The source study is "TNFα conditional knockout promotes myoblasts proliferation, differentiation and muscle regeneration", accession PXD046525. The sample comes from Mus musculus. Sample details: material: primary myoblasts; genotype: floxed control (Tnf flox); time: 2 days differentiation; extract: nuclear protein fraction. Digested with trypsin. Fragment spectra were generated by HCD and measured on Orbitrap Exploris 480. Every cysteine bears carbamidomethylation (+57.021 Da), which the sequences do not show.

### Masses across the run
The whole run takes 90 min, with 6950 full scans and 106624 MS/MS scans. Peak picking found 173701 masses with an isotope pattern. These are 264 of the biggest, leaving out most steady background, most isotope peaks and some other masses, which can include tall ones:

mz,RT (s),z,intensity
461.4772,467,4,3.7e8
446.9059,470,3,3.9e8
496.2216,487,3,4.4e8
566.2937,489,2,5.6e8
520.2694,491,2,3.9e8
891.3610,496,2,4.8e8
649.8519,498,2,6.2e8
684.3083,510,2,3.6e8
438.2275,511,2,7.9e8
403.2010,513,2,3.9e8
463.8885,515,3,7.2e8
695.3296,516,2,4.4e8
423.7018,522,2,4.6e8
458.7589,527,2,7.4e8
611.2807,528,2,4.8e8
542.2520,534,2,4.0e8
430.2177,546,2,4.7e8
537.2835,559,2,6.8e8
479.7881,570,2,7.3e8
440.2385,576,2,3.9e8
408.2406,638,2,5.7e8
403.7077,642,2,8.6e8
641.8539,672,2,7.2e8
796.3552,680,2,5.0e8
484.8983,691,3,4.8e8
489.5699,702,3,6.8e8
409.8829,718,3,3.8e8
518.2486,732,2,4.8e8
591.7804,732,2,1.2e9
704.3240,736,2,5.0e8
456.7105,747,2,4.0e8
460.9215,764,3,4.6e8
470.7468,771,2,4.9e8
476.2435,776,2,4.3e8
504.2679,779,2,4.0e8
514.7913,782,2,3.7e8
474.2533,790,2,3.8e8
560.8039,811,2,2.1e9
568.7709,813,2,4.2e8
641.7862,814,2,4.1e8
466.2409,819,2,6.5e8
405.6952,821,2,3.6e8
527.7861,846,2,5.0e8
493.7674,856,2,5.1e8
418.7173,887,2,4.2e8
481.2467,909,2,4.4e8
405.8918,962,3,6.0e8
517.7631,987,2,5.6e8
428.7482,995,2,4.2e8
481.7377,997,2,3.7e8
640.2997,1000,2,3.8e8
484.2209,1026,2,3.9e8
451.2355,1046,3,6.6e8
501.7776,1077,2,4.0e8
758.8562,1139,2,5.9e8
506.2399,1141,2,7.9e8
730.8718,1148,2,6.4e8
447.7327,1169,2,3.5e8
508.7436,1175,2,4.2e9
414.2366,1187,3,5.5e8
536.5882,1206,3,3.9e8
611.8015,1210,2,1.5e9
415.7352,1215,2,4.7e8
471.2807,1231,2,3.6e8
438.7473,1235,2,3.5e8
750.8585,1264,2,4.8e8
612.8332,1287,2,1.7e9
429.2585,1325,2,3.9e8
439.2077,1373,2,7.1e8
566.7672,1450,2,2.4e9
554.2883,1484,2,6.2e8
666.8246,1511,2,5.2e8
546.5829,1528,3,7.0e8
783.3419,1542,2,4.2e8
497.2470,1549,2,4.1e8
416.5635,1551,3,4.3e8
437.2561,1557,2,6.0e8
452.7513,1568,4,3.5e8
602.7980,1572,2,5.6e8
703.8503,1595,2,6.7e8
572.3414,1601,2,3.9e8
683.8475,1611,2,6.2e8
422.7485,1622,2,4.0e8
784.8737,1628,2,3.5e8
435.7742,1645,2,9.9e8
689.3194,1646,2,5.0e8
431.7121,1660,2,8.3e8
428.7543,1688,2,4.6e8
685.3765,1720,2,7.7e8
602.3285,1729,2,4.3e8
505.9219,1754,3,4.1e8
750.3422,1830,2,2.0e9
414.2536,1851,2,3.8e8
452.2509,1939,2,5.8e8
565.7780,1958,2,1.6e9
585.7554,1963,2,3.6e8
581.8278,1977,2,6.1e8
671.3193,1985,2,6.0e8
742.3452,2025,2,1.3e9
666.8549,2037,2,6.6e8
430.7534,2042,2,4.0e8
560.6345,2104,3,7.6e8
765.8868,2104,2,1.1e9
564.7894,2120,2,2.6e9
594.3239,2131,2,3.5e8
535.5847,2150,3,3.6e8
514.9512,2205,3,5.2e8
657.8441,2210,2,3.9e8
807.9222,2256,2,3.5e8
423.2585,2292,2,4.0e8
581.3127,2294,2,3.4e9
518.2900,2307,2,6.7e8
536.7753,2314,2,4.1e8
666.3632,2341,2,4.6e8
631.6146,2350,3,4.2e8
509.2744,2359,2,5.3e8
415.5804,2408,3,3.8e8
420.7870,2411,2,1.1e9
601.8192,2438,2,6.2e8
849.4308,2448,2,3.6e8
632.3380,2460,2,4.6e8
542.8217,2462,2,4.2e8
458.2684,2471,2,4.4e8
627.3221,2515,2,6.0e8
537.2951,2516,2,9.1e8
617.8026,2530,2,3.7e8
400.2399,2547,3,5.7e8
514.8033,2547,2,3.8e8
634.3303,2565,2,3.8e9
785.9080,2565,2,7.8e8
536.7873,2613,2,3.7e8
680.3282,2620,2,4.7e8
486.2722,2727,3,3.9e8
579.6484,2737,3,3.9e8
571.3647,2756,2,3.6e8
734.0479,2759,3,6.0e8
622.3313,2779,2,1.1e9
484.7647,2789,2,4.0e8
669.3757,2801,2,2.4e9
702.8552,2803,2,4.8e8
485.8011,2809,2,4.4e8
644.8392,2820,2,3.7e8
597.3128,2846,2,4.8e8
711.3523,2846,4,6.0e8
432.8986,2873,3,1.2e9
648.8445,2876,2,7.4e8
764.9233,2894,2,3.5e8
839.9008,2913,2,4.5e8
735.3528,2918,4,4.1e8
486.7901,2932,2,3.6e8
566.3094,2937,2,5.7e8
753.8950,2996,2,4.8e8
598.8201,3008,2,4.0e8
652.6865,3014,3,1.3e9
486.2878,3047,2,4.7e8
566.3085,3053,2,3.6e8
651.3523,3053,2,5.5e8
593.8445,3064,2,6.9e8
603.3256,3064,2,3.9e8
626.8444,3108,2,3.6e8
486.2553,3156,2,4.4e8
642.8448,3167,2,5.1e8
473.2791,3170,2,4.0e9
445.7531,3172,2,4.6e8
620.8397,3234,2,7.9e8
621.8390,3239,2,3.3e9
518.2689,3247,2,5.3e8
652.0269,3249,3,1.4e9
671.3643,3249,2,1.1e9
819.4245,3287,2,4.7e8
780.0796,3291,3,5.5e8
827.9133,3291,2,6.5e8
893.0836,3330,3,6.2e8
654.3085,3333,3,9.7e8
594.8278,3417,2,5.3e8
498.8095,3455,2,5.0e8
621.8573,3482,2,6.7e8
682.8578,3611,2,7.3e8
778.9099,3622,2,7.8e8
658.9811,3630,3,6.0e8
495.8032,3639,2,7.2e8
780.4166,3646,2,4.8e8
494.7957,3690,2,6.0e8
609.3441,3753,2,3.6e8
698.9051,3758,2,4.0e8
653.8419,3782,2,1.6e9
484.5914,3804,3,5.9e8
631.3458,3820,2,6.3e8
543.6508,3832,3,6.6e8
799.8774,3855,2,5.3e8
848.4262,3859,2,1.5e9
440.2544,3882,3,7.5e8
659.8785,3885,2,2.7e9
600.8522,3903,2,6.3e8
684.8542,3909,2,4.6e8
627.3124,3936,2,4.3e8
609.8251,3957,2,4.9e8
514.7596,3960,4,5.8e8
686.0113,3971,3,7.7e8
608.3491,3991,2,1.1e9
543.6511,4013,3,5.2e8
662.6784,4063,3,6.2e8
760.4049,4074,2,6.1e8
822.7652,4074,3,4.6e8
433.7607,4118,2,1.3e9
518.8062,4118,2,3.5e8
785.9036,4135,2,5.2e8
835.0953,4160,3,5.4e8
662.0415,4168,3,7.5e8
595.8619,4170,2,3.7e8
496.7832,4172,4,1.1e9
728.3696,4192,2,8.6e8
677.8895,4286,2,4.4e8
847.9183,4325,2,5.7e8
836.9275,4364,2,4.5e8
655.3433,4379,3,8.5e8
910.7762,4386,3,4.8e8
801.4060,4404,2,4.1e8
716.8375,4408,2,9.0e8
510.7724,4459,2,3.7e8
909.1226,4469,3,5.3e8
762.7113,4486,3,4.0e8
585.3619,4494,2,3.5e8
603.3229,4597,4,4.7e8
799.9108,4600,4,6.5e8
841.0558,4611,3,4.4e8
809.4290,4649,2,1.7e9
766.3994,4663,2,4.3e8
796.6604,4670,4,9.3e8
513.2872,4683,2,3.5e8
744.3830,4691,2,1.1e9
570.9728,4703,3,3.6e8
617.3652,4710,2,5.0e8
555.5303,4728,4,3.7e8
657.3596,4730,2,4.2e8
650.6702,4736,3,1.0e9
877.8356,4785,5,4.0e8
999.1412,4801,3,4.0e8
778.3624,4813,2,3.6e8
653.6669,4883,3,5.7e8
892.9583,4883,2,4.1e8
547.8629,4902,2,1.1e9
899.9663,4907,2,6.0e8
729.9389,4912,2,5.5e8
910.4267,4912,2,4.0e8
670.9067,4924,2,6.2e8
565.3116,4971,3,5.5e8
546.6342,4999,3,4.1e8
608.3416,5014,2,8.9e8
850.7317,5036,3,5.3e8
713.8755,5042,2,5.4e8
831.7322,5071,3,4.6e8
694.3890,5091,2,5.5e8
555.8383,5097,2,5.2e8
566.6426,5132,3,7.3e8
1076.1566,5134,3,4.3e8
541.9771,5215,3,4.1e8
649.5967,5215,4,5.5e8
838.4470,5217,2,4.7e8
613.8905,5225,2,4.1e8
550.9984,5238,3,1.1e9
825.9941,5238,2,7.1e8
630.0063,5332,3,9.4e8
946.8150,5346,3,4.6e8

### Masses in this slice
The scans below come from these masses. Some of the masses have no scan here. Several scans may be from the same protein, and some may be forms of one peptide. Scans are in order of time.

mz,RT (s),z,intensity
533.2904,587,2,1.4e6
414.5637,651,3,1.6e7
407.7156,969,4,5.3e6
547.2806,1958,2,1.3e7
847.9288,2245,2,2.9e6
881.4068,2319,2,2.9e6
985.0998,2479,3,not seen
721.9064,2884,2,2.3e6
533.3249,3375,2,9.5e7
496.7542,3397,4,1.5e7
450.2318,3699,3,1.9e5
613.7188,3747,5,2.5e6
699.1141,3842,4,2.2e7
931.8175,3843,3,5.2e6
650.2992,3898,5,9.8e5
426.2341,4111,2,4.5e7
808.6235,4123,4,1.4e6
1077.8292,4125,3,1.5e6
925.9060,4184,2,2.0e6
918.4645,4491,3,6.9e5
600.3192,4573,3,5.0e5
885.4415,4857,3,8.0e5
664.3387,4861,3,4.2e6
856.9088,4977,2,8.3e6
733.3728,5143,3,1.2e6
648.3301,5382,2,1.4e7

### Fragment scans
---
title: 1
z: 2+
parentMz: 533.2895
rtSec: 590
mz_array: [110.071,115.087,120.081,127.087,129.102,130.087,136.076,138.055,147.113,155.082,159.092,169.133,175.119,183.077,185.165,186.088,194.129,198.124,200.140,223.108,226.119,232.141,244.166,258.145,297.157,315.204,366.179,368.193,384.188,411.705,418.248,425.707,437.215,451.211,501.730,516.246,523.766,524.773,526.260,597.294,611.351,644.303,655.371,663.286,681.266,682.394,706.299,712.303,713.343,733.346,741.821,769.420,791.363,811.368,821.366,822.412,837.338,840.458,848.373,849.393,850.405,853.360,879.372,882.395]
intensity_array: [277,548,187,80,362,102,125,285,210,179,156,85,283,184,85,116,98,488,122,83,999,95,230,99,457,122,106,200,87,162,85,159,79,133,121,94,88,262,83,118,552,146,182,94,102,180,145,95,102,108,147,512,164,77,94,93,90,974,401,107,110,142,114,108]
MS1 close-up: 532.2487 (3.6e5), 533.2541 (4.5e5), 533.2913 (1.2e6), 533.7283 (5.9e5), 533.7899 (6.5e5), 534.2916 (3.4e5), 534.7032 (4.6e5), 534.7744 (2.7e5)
Sequence: [Delta:H(2)C(2)]-AQASAPAQAPK, high, 85%
Protein: Large ribosomal subunit protein eL29 (Rpl29, P47915)
Fragment matches:
129.102  y1-18
130.087  y1-17
147.113  y1
198.124  a2
226.119  b2
244.166  y2
297.157  b3
315.204  y3
366.179  b4-18
368.193  internal APAQ
384.188  b4
437.215  b5-18
524.773  parent-17(2+)
611.351  y6
682.394  y7
769.420  y8
822.412  b9
840.458  y9

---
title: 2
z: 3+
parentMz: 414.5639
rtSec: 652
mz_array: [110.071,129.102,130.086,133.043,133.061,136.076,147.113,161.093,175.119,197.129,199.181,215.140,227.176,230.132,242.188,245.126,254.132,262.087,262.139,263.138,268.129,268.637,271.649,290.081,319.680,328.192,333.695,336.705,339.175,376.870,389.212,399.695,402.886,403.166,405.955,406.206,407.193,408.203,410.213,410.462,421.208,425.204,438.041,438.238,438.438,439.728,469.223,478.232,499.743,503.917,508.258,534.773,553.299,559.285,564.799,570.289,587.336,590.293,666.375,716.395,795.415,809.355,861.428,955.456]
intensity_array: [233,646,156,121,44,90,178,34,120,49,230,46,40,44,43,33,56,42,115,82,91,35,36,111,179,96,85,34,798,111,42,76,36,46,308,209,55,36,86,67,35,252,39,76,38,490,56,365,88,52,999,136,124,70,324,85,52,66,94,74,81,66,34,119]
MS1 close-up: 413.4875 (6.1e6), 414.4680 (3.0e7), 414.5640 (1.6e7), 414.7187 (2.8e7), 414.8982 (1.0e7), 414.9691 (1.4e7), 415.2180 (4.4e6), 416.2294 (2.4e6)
Sequence: LLHYRPSAER, very high, 99%
Protein: Alpha-1,3-mannosyl-glycoprotein 2-beta-N-acetylglucosaminyltransferase (Mgat1, P27808)
Fragment matches:
110.071  immonium H
136.076  immonium Y
175.119  y1
199.181  a2
227.176  b2
339.175  y8(3+)
376.870  y9(3+)
439.728  y7(2+)
499.743  y8-17(2+)
508.258  y8(2+)
559.285  y5
564.799  y9(2+)
666.375  b5-17
861.428  y7-17

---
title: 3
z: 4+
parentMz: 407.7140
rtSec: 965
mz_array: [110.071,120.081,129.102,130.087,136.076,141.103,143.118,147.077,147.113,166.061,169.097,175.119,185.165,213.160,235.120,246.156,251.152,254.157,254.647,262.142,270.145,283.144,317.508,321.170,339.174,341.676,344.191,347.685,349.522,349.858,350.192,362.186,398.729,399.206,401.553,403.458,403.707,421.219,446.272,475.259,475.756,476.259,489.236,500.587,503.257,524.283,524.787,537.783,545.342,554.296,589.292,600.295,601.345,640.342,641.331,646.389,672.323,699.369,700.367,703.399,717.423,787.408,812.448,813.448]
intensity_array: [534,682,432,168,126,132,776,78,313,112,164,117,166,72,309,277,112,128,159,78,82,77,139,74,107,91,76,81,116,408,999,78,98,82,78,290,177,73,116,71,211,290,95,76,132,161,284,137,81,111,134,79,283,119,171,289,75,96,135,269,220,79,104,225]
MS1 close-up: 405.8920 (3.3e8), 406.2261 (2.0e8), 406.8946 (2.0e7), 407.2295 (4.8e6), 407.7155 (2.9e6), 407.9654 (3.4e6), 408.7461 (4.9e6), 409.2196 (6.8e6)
Sequence: KGVSHGQFFDQHLK, high, 90%
Protein: Alpha-1,3-mannosyl-glycoprotein 2-beta-N-acetylglucosaminyltransferase (Mgat1, P27808)
Fragment matches:
110.071  immonium H
120.081  immonium F
129.102  y1-18
130.087  y1-17
147.113  y1
169.097  b2-17
254.647  y4-17(2+)
339.174  b7-17(2+)
347.685  b7(2+)
403.458  parent-17(4+)
403.707  parent-17(4+)+i
421.219  b8(2+)
500.587  y13(3+)
640.342  y5
672.323  y11(2+)
787.408  y6

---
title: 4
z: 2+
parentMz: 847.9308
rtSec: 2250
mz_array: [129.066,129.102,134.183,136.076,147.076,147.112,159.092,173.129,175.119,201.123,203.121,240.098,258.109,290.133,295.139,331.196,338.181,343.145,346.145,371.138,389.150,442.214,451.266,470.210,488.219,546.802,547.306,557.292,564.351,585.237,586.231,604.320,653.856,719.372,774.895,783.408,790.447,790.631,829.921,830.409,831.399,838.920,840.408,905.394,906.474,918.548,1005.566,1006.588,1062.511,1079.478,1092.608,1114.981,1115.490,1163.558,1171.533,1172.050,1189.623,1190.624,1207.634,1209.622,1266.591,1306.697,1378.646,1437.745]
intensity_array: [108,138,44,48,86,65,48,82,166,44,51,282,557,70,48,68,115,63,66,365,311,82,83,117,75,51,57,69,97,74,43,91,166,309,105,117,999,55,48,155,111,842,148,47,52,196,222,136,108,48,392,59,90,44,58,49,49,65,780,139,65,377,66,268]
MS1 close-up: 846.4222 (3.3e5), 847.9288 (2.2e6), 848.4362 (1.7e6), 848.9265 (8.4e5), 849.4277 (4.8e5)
Sequence: EQMVDSSKPELLYR, high, 90%
Protein: Alpha-1,3-mannosyl-glycoprotein 2-beta-N-acetylglucosaminyltransferase (Mgat1, P27808)
Fragment matches:
136.076  immonium Y
175.119  y1
240.098  b2-18
258.109  b2
338.181  y2
346.145  internal MVD
371.138  b3-18
389.150  b3
451.266  y3
470.210  b4-18
488.219  b4
546.802  y9(2+)
547.306  y9(2+)+i
564.351  y4
585.237  b5-18
604.320  y10(2+)
653.856  y11(2+)
719.372  y12(2+)
774.895  y13-17(2+)
783.408  y13(2+)
790.447  y6
838.920  parent-18(2+)
905.394  b8
918.548  y7
1005.566  y8
1092.608  y9
1189.623  y10-18
1190.624  y10-18+i
1207.634  y10
1306.697  y11
1437.745  y12

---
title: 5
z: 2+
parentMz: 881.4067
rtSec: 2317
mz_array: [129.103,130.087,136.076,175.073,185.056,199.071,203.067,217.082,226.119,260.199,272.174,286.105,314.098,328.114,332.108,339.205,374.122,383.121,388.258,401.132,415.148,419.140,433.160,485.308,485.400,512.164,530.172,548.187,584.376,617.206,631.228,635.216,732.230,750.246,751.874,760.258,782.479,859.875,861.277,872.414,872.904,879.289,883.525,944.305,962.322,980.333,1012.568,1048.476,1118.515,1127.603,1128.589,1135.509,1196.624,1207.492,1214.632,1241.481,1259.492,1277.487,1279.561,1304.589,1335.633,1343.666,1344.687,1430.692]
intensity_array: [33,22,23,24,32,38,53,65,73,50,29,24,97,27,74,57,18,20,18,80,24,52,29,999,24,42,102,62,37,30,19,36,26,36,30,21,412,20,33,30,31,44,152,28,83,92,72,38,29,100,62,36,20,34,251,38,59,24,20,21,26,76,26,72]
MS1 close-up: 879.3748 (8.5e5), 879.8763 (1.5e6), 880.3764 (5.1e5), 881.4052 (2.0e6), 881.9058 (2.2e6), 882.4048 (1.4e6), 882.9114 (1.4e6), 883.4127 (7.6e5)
Sequence: DSESESDETPTVPQLK, very high, 99%
Protein: H/ACA ribonucleoprotein complex subunit DKC1 (Dkc1, Q9ESX5)
Fragment matches:
129.103  y1-18
130.087  y1-17
175.073  a2
185.056  b2-18
199.071  internal SE-18
203.067  b2
217.082  internal SE
226.119  internal PQ
260.199  y2
314.098  b3-18
332.108  b3
339.205  internal PQL
388.258  y3
401.132  b4-18
419.140  b4
433.160  internal SESE
485.308  y4
530.172  b5-18
548.187  b5
584.376  y5
617.206  b6-18
635.216  b6
732.230  b7-18
750.246  b7
782.479  y7
861.277  b8-18
872.414  parent-18(2+)
872.904  parent-17(2+)
879.289  b8
883.525  y8
962.322  b9-18
980.333  b9
1012.568  y9
1127.603  y10
1196.624  y11-18
1214.632  y11
1259.492  b12-18
1277.487  b12
1343.666  y12
1430.692  y13

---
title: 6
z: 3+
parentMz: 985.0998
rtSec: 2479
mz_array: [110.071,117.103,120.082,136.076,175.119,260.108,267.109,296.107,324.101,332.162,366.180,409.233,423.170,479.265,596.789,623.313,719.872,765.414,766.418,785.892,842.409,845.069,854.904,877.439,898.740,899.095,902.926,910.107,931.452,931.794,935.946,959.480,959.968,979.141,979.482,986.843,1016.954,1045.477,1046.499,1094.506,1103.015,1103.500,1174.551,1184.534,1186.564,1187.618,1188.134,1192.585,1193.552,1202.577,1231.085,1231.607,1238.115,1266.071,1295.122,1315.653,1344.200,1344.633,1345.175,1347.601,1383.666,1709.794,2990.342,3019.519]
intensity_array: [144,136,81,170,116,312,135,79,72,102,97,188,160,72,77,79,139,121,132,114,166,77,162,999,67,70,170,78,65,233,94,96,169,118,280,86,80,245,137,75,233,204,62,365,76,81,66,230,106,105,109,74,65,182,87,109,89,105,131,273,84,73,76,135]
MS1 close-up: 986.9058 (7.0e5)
Sequence: VCYYYDGDIGNYYYGQGHPMKPHR, high, 90%
Protein: Histone deacetylase 2 (Hdac2, P70288)
Fragment matches:
110.071  immonium H
136.076  immonium Y
175.119  y1
260.108  b2
409.233  y3
423.170  b3
765.414  y6
898.740  y22(3+)
902.926  y15(2+)
1045.477  y18(2+)
1094.506  y19-17(2+)
1103.015  y19(2+)
1184.534  y20(2+)
1266.071  y21(2+)
1347.601  y22(2+)

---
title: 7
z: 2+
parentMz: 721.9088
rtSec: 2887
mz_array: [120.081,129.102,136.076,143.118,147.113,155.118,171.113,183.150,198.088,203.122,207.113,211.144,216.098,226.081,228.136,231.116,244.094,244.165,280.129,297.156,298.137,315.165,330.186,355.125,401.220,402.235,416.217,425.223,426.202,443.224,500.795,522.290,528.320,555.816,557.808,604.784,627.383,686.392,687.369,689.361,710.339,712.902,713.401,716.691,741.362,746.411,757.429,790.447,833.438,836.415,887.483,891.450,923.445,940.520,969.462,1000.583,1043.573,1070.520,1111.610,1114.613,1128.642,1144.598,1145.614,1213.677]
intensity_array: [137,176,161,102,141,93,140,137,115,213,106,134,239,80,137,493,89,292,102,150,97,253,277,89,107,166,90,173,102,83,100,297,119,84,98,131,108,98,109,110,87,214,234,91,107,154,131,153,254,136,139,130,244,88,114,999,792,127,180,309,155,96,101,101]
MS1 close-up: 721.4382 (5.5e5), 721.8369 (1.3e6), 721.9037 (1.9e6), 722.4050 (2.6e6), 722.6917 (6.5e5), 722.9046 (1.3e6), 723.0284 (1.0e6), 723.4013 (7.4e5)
Sequence: QSVQPLYVNVAPK, very high, 99%
Protein: Vascular cell adhesion protein 1 (Vcam1, P29533)
Fragment matches:
129.102  y1-18
136.076  immonium Y
147.113  y1
198.088  b2-18
216.098  b2
244.165  y2
297.156  b3-18
298.137  b3-17
315.165  b3
426.202  b4-17
443.224  b4
500.795  y9(2+)
627.383  y6
686.392  internal PLYVNV
712.902  parent-18(2+)
713.401  parent-18(2+)+i
790.447  y7
1000.583  y9
1111.610  y10-17
1128.642  y10

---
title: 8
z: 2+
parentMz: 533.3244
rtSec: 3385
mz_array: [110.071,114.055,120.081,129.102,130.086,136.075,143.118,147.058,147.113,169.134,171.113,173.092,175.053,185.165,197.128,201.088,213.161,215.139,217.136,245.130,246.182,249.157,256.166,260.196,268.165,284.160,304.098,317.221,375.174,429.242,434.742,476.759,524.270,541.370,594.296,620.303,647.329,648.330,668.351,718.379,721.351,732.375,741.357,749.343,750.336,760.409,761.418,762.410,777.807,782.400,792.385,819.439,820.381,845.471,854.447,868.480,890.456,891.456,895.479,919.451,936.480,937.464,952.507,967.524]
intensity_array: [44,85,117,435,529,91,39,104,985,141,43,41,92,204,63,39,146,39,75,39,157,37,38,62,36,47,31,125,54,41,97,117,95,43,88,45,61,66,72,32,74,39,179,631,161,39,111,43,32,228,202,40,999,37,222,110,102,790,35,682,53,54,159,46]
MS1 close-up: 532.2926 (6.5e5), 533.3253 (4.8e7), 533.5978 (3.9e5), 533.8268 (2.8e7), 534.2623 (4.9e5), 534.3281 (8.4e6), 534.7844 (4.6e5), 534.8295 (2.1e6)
Sequence: unidentified

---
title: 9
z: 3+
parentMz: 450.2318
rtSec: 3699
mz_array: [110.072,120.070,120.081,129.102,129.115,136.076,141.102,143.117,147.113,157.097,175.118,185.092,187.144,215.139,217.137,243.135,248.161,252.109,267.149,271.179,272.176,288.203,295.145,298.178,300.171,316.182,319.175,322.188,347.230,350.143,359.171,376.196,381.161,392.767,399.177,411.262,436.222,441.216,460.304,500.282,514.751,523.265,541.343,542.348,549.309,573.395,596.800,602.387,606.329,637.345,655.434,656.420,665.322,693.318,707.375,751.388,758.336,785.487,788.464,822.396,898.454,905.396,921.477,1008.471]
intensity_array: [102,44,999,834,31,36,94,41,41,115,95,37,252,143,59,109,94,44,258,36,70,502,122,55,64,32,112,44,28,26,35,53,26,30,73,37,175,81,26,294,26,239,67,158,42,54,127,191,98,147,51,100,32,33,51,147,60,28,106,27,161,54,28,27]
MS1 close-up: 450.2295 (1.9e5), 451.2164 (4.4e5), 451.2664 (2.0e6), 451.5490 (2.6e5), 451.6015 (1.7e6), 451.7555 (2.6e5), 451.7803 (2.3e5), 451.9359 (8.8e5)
Sequence: GVFFFNHPDLR, very high, 99%
Protein: NADH dehydrogenase [ubiquinone] iron-sulfur protein 3, mitochondrial (Ndufs3, Q9DCT2)
Fragment matches:
110.072  immonium H
120.081  immonium F
129.102  a2
129.115  immonium R
157.097  b2
175.118  y1
252.109  internal NH
267.149  internal FF-28
271.179  y2-17
288.203  y2
295.145  internal FF
319.175  y5(2+)
376.196  y6(2+)
399.177  internal FNH
441.216  y7-17(2+)
500.282  y4
514.751  y8-17(2+)
523.265  y8(2+)
596.800  y9(2+)
637.345  y5
751.388  y6
898.454  y7

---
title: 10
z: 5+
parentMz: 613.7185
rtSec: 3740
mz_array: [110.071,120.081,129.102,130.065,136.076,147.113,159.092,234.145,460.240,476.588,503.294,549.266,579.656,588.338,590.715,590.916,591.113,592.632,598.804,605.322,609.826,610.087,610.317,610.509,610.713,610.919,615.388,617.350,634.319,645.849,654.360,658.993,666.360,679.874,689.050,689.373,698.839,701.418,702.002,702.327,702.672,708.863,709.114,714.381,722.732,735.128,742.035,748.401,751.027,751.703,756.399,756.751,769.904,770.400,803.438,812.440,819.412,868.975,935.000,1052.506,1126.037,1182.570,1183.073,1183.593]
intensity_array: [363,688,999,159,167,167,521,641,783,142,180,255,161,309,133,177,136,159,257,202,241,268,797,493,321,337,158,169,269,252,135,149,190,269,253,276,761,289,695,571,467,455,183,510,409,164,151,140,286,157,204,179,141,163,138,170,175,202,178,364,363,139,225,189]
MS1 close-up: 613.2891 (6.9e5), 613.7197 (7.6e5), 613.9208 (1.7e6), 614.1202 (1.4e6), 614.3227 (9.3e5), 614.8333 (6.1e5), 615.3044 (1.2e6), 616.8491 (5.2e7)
Sequence: DRKPLQEDDVAEIQHAEEFLIKPESK, very high, 99%
Protein: H/ACA ribonucleoprotein complex subunit DKC1 (Dkc1, Q9ESX5)
Fragment matches:
110.071  immonium H
120.081  immonium F
129.102  y1-18
147.113  y1
234.145  y2
460.240  y4
476.588  y12(3+)
549.266  b9(2+)
588.338  y5
590.715  y25(5+)
590.916  y25(5+)+i
591.113  y25(5+)+2i
598.804  b10(2+)
610.317  parent-17(5+)
634.319  b11(2+)
645.849  y11(2+)
658.993  b17(3+)
698.839  b12(2+)
701.418  y6
702.002  b18(3+)
714.381  y12(2+)
751.027  b19(3+)
769.904  y13-17(2+)
770.400  y13-17(2+)+i
819.412  b14(2+)
935.000  y16(2+)
1052.506  b18(2+)
1126.037  b19(2+)
1182.570  b20(2+)
1183.073  b20(2+)+i

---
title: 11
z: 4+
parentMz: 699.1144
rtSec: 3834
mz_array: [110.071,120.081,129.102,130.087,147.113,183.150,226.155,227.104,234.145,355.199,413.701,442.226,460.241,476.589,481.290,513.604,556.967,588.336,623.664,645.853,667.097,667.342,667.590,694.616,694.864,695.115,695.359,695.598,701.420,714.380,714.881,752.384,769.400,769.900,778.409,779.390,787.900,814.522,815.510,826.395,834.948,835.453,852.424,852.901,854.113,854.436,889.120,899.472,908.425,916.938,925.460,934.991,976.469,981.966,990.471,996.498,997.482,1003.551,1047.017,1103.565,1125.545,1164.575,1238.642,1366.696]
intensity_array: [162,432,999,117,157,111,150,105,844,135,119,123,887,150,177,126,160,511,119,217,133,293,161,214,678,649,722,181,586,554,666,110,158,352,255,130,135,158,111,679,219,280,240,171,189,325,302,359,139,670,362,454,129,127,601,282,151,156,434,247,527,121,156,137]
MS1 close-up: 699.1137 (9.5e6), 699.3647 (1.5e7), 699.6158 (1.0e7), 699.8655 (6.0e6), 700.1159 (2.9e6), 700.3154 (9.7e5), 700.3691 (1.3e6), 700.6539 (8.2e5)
Compared with scan 10, this peptide measures about 271.13 Da lighter. Shared peaks include scan 10's y2, y4, y5, y6, y11(2+), y12(2+), y12(3+) and y16(2+). Shifted by that mass, divided by the ion's charge: that scan's b9(2+) to 413.701 (b7(2+) here), b18(2+) to 916.938 (b16(2+) here), b19(2+) to 990.471 (b17(2+) here), b20(2+) to 1047.017 (b18(2+) here).
Sequence: KPLQEDDVAEIQHAEEFLIKPESK, very high, 99%
Protein: H/ACA ribonucleoprotein complex subunit DKC1 (Dkc1, Q9ESX5)
Fragment matches:
110.071  immonium H
120.081  immonium F
129.102  y1-18
130.087  y1-17
147.113  y1
226.155  b2
227.104  internal PE
234.145  y2
355.199  internal KPE
413.701  b7(2+)
442.226  y4-18
460.241  y4
476.589  y12(3+)
481.290  y8(2+)
556.967  y14(3+)
588.336  y5
623.664  y16(3+)
645.853  y11(2+)
694.616  parent-18(4+)
694.864  parent-17(4+)
695.115  parent-17(4+)+i
701.420  y6
714.380  y12(2+)
714.881  y12(2+)+i
752.384  b13(2+)
769.400  y13-18(2+)
769.900  y13-17(2+)
778.409  y13(2+)
779.390  b14-17(2+)
787.900  b14(2+)
826.395  b7
834.948  y14(2+)
835.453  y14(2+)+i
852.424  b15(2+)
854.113  b22(3+)
889.120  y23(3+)
899.472  y15(2+)
916.938  b16(2+)
925.460  b8
934.991  y16(2+)
981.966  b17-17(2+)
990.471  b17(2+)
996.498  b9
1047.017  b18(2+)
1103.565  b19(2+)
1125.545  b10
1366.696  b12

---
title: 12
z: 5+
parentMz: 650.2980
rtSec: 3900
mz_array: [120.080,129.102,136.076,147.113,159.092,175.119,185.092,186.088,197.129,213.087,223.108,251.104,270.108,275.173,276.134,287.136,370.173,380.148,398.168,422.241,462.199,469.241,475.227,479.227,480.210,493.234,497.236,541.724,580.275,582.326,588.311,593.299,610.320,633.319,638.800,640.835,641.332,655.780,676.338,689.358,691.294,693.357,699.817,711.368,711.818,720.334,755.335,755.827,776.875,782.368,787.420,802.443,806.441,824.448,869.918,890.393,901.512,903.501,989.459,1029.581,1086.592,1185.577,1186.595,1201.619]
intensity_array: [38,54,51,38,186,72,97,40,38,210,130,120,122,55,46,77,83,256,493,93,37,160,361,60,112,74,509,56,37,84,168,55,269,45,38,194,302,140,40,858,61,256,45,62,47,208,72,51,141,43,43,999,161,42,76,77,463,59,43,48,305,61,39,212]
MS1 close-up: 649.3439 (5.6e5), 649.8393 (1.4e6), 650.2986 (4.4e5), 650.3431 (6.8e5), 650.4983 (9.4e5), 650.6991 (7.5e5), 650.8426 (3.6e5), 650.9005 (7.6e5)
Sequence: DHM[Oxidation]VTMHDVLDAQWLYDNHKDESYLR, low, 55%; DHMVTM[Oxidation]HDVLDAQWLYDNHKDESYLR, very low, 30%
Protein: H/ACA ribonucleoprotein complex subunit DKC1 (Dkc1, Q9ESX5)
Fragment matches under the best match:
136.076  immonium Y
159.092  immonium W
175.119  y1
541.724  b9(2+)
580.275  y13(3+)
638.800  y10(2+)
655.780  b11(2+)
691.294  b12(2+)
711.818  y11-17(2+)
720.334  y11(2+)
755.335  b13(2+)
776.875  y12(2+)
782.368  y6
869.918  y13(2+)

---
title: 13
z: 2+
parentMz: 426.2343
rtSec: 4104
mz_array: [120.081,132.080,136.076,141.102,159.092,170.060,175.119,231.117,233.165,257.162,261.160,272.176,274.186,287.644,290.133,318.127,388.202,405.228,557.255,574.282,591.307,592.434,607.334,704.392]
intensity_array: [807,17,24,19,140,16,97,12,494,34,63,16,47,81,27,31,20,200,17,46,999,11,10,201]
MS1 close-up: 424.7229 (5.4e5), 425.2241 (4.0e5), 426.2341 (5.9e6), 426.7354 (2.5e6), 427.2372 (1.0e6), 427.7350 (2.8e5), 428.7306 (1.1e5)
Sequence: unknown

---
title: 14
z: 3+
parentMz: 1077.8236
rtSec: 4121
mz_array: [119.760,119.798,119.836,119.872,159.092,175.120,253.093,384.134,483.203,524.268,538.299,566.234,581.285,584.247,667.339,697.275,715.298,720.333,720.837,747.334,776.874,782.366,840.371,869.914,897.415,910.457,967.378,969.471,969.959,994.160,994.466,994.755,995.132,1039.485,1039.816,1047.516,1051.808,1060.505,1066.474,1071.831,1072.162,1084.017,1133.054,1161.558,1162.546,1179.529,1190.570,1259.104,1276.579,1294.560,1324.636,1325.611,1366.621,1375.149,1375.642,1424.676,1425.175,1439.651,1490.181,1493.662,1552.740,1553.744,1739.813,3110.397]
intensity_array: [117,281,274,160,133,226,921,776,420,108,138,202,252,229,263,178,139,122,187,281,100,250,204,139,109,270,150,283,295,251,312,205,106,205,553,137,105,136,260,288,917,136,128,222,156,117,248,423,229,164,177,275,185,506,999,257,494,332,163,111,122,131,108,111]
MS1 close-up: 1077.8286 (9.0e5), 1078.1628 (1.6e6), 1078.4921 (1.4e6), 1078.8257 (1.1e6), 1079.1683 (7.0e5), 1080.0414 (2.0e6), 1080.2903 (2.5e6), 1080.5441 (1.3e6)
Sequence: DHMVTMHDVLDAQWLYDNHKDESYLR, very high, 99%
Protein: H/ACA ribonucleoprotein complex subunit DKC1 (Dkc1, Q9ESX5)
Fragment matches:
159.092  immonium W
175.120  y1
253.093  b2
384.134  b3
483.203  b4
524.268  y8(2+)
538.299  y4
566.234  b5-18
581.285  y9(2+)
584.247  b5
667.339  y5
697.275  b6-18
715.298  b6
720.333  y11(2+)
720.837  y11(2+)+i
747.334  b13(2+)
776.874  y12(2+)
782.366  y6
840.371  b14(2+)
869.914  y13(2+)
910.457  y7
967.378  b8
969.471  y15(2+)
1039.485  y25(3+)
1039.816  y25(3+)+i
1047.516  y8
1071.831  parent-18(3+)
1072.162  parent-17(3+)
1133.054  y18(2+)
1161.558  y9
1179.529  b10
1190.570  y19(2+)
1259.104  y20(2+)
1276.579  y10
1294.560  b11
1324.636  y21(2+)
1366.621  y22-17(2+)
1375.149  y22(2+)
1375.642  y22(2+)+i
1424.676  y23(2+)
1425.175  y23(2+)+i
1439.651  y11
1490.181  y24(2+)
1493.662  b13
1552.740  y12
1553.744  y12+i

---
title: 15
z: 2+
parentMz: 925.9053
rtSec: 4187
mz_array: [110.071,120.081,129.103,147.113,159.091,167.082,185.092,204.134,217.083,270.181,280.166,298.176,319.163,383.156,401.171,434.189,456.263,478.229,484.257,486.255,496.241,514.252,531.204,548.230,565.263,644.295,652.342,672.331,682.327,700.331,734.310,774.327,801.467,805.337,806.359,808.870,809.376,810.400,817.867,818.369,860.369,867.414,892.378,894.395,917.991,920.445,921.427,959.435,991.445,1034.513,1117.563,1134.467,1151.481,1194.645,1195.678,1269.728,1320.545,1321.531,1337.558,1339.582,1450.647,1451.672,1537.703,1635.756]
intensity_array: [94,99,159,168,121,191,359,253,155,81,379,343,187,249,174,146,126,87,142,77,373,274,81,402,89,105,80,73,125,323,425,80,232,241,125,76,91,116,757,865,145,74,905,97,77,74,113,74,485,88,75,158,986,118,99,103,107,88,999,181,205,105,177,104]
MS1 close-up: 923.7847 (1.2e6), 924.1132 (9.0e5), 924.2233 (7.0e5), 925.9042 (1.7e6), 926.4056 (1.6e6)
Sequence: TDPSLWCVSAWNDN[Deamidated]GK, very high, 99%
Protein: Alpha-1,3-mannosyl-glycoprotein 2-beta-N-acetylglucosaminyltransferase (Mgat1, P27808)
Fragment matches:
129.103  y1-18
147.113  y1
159.091  immonium W
167.082  internal PS-18
185.092  internal PS
204.134  y2
217.083  b2
280.166  internal PSL-18
298.176  internal PSL
319.163  y3
383.156  b4-18
401.171  b4
434.189  y4
484.257  internal PSLW
486.255  a5
496.241  b5-18
514.252  b5
531.204  y5-17
548.230  y5
682.327  b6-18
700.331  b6
734.310  y6
805.337  y7
808.870  y14-18(2+)
809.376  y14-18(2+)+i
817.867  y14(2+)
818.369  y14(2+)+i
860.369  b7
892.378  y8
959.435  b8
991.445  y9
1134.467  y10-17
1151.481  y10
1320.545  y11-17
1337.558  y11
1450.647  y12

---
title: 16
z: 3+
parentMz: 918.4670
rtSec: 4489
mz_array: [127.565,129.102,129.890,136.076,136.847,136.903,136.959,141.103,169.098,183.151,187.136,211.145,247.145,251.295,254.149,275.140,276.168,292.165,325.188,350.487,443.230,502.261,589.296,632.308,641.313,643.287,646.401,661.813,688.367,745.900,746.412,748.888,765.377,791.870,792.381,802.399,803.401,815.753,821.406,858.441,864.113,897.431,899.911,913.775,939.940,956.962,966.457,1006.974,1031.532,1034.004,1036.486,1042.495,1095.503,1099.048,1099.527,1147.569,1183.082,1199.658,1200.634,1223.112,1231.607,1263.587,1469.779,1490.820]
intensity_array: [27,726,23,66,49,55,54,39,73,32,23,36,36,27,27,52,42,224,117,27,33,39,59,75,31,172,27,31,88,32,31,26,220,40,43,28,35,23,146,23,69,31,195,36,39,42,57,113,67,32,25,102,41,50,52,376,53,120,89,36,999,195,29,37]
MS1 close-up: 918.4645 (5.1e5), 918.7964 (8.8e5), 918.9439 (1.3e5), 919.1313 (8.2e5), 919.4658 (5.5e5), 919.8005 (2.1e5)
Sequence: YKPAPLATLPSTLDPAEYDVSPETR with a sodium ion in place of a proton (+21.982 Da); the site is not settled, high, 90%
Protein: NADH dehydrogenase [ubiquinone] 1 beta subcomplex subunit 4 (Ndufb4, Q9CQC7)
Fragment matches:
136.076  immonium Y
141.103  internal PA-28
169.098  internal PA
183.151  internal PL-28
211.145  internal PL
275.140  b2-17
276.168  y2
292.165  b2
443.230  b4-17
502.261  y4
589.296  y5
632.308  y11(2+)
688.367  y6
745.900  b14(2+)
803.401  y7
821.406  y23(3+)
864.113  y24(3+)
899.911  y16(2+)
966.457  y8
1006.974  y18(2+)
1042.495  y19(2+)
1095.503  y9
1099.048  y20(2+)
1147.569  y21(2+)
1183.082  y22(2+)
1223.112  y23-17(2+)
1231.607  y23(2+)
1263.587  y11

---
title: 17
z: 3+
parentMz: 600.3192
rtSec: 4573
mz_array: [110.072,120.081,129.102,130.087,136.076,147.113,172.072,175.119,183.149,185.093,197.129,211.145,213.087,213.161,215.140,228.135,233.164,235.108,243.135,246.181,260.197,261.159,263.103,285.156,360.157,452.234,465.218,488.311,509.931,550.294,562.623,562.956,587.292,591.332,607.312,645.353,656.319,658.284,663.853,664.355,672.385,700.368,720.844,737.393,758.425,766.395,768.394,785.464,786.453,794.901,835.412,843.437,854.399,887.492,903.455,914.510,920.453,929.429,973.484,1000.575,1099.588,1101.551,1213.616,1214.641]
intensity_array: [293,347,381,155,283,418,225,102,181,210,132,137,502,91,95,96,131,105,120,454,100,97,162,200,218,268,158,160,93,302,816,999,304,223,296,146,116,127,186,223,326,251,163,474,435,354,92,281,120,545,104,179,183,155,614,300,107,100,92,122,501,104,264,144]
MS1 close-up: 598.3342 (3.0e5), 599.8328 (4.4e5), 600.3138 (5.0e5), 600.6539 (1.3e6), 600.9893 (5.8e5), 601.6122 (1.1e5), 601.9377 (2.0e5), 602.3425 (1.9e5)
Sequence: LPDFINPVHYDLEVK, very high, 99%
Protein: Glutamyl aminopeptidase (Enpep, P16406)
Fragment matches:
110.072  immonium H
120.081  immonium F
129.102  y1-18
130.087  y1-17
136.076  immonium Y
147.113  y1
183.149  a2
185.093  internal PD-28
197.129  internal PV
211.145  b2
213.087  internal PD
215.140  internal LE-28
228.135  internal IN
233.164  internal FI-28
235.108  internal DF-28
243.135  internal LE
246.181  y2
261.159  internal FI
263.103  internal DF
360.157  internal PDF
452.234  y7(2+)
488.311  y4
550.294  y9(2+)
562.623  y14(3+)
562.956  y14(3+)+i
607.312  y10(2+)
656.319  b11(2+)
663.853  y11(2+)
664.355  y11(2+)+i
700.368  b6
737.393  y12(2+)
766.395  y6
768.394  b13-18(2+)
794.901  y13(2+)
843.437  y14(2+)
903.455  y7
1099.588  y9
1213.616  y10

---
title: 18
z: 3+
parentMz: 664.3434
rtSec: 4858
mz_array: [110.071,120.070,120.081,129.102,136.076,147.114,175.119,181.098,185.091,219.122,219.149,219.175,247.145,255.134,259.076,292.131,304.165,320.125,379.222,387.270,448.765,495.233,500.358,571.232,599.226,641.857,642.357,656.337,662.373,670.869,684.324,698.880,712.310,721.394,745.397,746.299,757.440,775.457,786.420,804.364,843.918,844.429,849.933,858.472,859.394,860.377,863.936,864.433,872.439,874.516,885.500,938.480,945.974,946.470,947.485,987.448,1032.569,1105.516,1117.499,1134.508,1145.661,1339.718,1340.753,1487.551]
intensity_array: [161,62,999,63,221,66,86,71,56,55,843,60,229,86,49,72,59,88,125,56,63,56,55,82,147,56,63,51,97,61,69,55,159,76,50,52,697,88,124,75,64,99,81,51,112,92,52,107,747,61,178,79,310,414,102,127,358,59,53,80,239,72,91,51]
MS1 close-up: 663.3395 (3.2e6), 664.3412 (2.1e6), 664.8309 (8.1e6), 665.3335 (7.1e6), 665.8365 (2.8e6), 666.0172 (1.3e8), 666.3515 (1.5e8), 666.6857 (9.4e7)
Sequence: VFGDMTGHLFQPCLVLR as its M+1 isotope, very high, 99%
Protein: URB2 ribosome biogenesis 2 homolog (S. cerevisiae) (Urb2, E9Q7L1)
Fragment matches:
110.071  immonium H
120.081  immonium F
175.119  y1
219.149  a2
247.145  b2
304.165  b3
320.125  internal FGD
379.222  y6(2+)
387.270  y3
500.358  y4
641.857  y10(2+)
642.357  y10(2+)+i
757.440  y6
786.420  y13(2+)
843.918  y14(2+)
863.936  y15-17(2+)
864.433  y15-17(2+)+i
872.439  y15(2+)
885.500  y7
945.974  y16(2+)
946.470  y16(2+)+i
1032.569  y8
1105.516  b10
1145.661  y9
1339.718  y11

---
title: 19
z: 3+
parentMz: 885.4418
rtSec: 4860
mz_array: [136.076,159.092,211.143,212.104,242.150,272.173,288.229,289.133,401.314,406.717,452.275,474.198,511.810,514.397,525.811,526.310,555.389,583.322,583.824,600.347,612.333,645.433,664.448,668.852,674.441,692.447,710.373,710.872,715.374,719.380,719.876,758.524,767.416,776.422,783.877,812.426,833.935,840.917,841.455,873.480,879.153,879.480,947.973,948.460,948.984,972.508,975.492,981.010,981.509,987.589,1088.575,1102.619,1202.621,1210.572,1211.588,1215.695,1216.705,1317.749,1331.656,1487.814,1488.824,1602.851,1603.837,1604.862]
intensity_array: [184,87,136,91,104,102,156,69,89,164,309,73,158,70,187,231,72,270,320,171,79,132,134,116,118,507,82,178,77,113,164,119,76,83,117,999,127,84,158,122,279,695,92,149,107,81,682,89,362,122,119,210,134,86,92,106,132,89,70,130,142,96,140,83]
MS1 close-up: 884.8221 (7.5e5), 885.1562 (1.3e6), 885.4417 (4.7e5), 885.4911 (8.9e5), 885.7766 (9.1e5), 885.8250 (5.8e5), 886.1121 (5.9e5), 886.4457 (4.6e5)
Sequence: LQCKPFSWYLENIYPDSQIPR, very high, 99%
Protein: Polypeptide N-acetylgalactosaminyltransferase 1 (Galnt1, O08912)
Fragment matches:
136.076  immonium Y
159.092  immonium W
242.150  b2
272.173  y2
406.717  y7(2+)
583.322  y5-17
600.347  y5
715.374  y6
783.877  b12(2+)
812.426  y7
975.492  y8
1088.575  y9
1202.621  y10
1210.572  b9
1331.656  y11

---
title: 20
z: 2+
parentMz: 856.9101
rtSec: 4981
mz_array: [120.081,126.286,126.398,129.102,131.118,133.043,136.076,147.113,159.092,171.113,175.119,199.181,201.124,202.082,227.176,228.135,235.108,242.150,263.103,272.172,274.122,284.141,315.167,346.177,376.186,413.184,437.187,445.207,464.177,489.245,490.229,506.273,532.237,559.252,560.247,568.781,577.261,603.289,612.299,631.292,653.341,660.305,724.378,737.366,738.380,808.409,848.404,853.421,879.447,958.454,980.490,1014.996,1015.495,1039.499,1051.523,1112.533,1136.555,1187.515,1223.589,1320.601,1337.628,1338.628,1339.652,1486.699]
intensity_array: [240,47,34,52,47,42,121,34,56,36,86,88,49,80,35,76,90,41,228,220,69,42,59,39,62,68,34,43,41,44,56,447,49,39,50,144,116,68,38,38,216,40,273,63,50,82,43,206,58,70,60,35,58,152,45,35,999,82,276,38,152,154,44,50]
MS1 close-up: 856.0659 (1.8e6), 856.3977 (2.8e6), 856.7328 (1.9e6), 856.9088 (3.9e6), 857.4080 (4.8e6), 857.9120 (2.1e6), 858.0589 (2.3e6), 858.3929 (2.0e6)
Sequence: FDLNSPWEAFPAYR, very high, 99%
Protein: NADH dehydrogenase [ubiquinone] iron-sulfur protein 3, mitochondrial (Ndufs3, Q9DCT2)
Fragment matches:
120.081  immonium F
136.076  immonium Y
159.092  immonium W
175.119  y1
202.082  internal NS
228.135  internal LN
235.108  a2
263.103  b2
284.141  internal PW
315.167  internal LNS
376.186  b3
413.184  internal PWE
445.207  internal EAFP
489.245  y4-17
490.229  b4
506.273  y4
559.252  b5-18
568.781  y9(2+)
577.261  b5
603.289  y10-18(2+)
612.299  y10(2+)
631.292  internal PWEAF
653.341  y5
724.378  y6
853.421  y7
1039.499  y8
1136.555  y9
1223.589  y10
1320.601  y11-17
1337.628  y11
1338.628  y11+i
Probable co-eluting peptide: LCYVALDFEQEM[Oxidation]ATAASSSSLEK/3 at m/z 856.06, with y1 147.113, b2 274.122, b3 437.187, y7 737.366, y8 808.409, y9 879.447, y10 980.490, y11 1051.523

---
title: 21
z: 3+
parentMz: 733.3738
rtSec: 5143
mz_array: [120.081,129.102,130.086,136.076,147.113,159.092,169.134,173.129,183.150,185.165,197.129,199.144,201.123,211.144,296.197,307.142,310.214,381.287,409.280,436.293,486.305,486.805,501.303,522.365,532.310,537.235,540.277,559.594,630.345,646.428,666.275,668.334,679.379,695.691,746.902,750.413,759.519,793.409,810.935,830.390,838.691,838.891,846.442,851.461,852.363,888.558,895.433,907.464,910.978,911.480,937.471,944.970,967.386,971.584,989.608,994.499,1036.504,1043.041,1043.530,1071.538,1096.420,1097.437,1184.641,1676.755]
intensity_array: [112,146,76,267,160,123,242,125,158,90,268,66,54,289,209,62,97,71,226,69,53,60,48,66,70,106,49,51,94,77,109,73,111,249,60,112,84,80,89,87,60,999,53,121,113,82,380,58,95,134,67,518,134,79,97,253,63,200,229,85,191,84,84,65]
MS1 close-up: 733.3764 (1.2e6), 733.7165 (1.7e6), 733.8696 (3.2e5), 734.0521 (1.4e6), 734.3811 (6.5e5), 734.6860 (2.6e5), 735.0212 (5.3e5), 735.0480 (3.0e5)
Sequence: KPPIPLLETLEDWETECK, very high, 99%
Protein: Myotubularin-related protein 11 (Mtmr11, Q3V1L6)
Fragment matches:
129.102  y1-18
130.086  y1-17
147.113  y1
159.092  immonium W
307.142  y2
436.293  b4
486.305  b9-18(2+)
486.805  b9-18(2+)+i
537.235  y4
646.428  b6
666.275  y5
759.519  b7
852.363  y6
888.558  b8
937.471  b16-18(2+)
967.386  y7
971.584  b9-18
989.608  b9
1096.420  y8

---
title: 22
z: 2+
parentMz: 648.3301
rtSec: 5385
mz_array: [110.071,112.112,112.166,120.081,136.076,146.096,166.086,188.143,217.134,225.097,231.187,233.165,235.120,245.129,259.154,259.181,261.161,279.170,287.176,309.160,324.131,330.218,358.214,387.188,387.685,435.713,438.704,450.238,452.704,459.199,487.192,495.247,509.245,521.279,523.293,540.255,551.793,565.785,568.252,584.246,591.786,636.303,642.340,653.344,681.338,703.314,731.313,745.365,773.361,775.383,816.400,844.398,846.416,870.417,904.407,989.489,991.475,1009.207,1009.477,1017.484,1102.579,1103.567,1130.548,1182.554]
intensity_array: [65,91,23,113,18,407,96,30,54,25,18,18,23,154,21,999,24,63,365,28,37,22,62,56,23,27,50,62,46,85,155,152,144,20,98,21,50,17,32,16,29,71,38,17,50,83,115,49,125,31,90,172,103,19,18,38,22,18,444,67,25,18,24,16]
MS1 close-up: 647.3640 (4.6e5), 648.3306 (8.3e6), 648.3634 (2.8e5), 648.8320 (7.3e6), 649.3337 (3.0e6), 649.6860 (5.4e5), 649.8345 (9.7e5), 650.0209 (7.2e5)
Sequence: VIYFHDAFQR, high, 90%
Protein: Layilin (Layn, Q8C351)
Fragment matches:
110.071  immonium H
120.081  immonium F
136.076  immonium Y
358.214  b3-18
387.188  y6(2+)
450.238  y3
521.279  y4
523.293  b4
636.303  y5
642.340  b5-18
773.361  y6
775.383  b6
846.416  b7

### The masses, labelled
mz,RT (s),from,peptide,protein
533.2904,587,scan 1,[Delta:H(2)C(2)]-AQASAPAQAPK,Rpl29
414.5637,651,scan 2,LLHYRPSAER,Mgat1
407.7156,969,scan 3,KGVSHGQFFDQHLK,Mgat1
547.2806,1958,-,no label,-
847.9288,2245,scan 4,EQMVDSSKPELLYR,Mgat1
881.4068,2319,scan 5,DSESESDETPTVPQLK,Dkc1
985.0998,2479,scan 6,VCYYYDGDIGNYYYGQGHPMKPHR,Hdac2
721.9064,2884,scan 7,QSVQPLYVNVAPK,Vcam1
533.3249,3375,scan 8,no label,-
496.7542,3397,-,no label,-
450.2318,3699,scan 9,GVFFFNHPDLR,Ndufs3
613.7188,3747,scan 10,DRKPLQEDDVAEIQHAEEFLIKPESK,Dkc1
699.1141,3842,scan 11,KPLQEDDVAEIQHAEEFLIKPESK,Dkc1
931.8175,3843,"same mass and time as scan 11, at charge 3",KPLQEDDVAEIQHAEEFLIKPESK,Dkc1
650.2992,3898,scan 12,DHM[Oxidation]VTMHDVLDAQWLYDNHKDESYLR (site uncertain),Dkc1
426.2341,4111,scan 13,no label,-
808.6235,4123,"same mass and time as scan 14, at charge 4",DHMVTMHDVLDAQWLYDNHKDESYLR,Dkc1
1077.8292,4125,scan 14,DHMVTMHDVLDAQWLYDNHKDESYLR,Dkc1
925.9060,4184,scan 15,TDPSLWCVSAWNDN[Deamidated]GK,Mgat1
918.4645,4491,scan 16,YKPAPLATLPSTLDPAEYDVSPETR with a sodium ion in place of a proton (+21.982 Da) (unlocalised),Ndufb4
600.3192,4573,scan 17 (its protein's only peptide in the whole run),LPDFINPVHYDLEVK,Enpep (rests on one peptide)
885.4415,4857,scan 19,LQCKPFSWYLENIYPDSQIPR,Galnt1
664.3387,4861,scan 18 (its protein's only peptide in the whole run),VFGDMTGHLFQPCLVLR as its M+1 isotope,Urb2 (rests on one peptide)
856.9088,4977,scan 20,FDLNSPWEAFPAYR,Ndufs3
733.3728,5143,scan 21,KPPIPLLETLEDWETECK,Mtmr11
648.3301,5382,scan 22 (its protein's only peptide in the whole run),VIYFHDAFQR,Layn (rests on one peptide)

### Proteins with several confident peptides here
- Scans 2, 3, 4 and 15: 4 peptides of Alpha-1,3-mannosyl-glycoprotein 2-beta-N-acetylglucosaminyltransferase (Mgat1, P27808). These scans cover residues 127-136, 233-262 and 319-332 of its 447 residues.
- Scans 5, 10, 11, 12 and 14: 4 peptides of H/ACA ribonucleoprotein complex subunit DKC1 (Dkc1, Q9ESX5). These scans cover residues 18-43, 258-283 and 450-465 of its 509 residues.
- Scans 9 and 20: 2 peptides of NADH dehydrogenase [ubiquinone] iron-sulfur protein 3, mitochondrial (Ndufs3, Q9DCT2). These scans cover residues 174-184 and 232-245 of its 263 residues.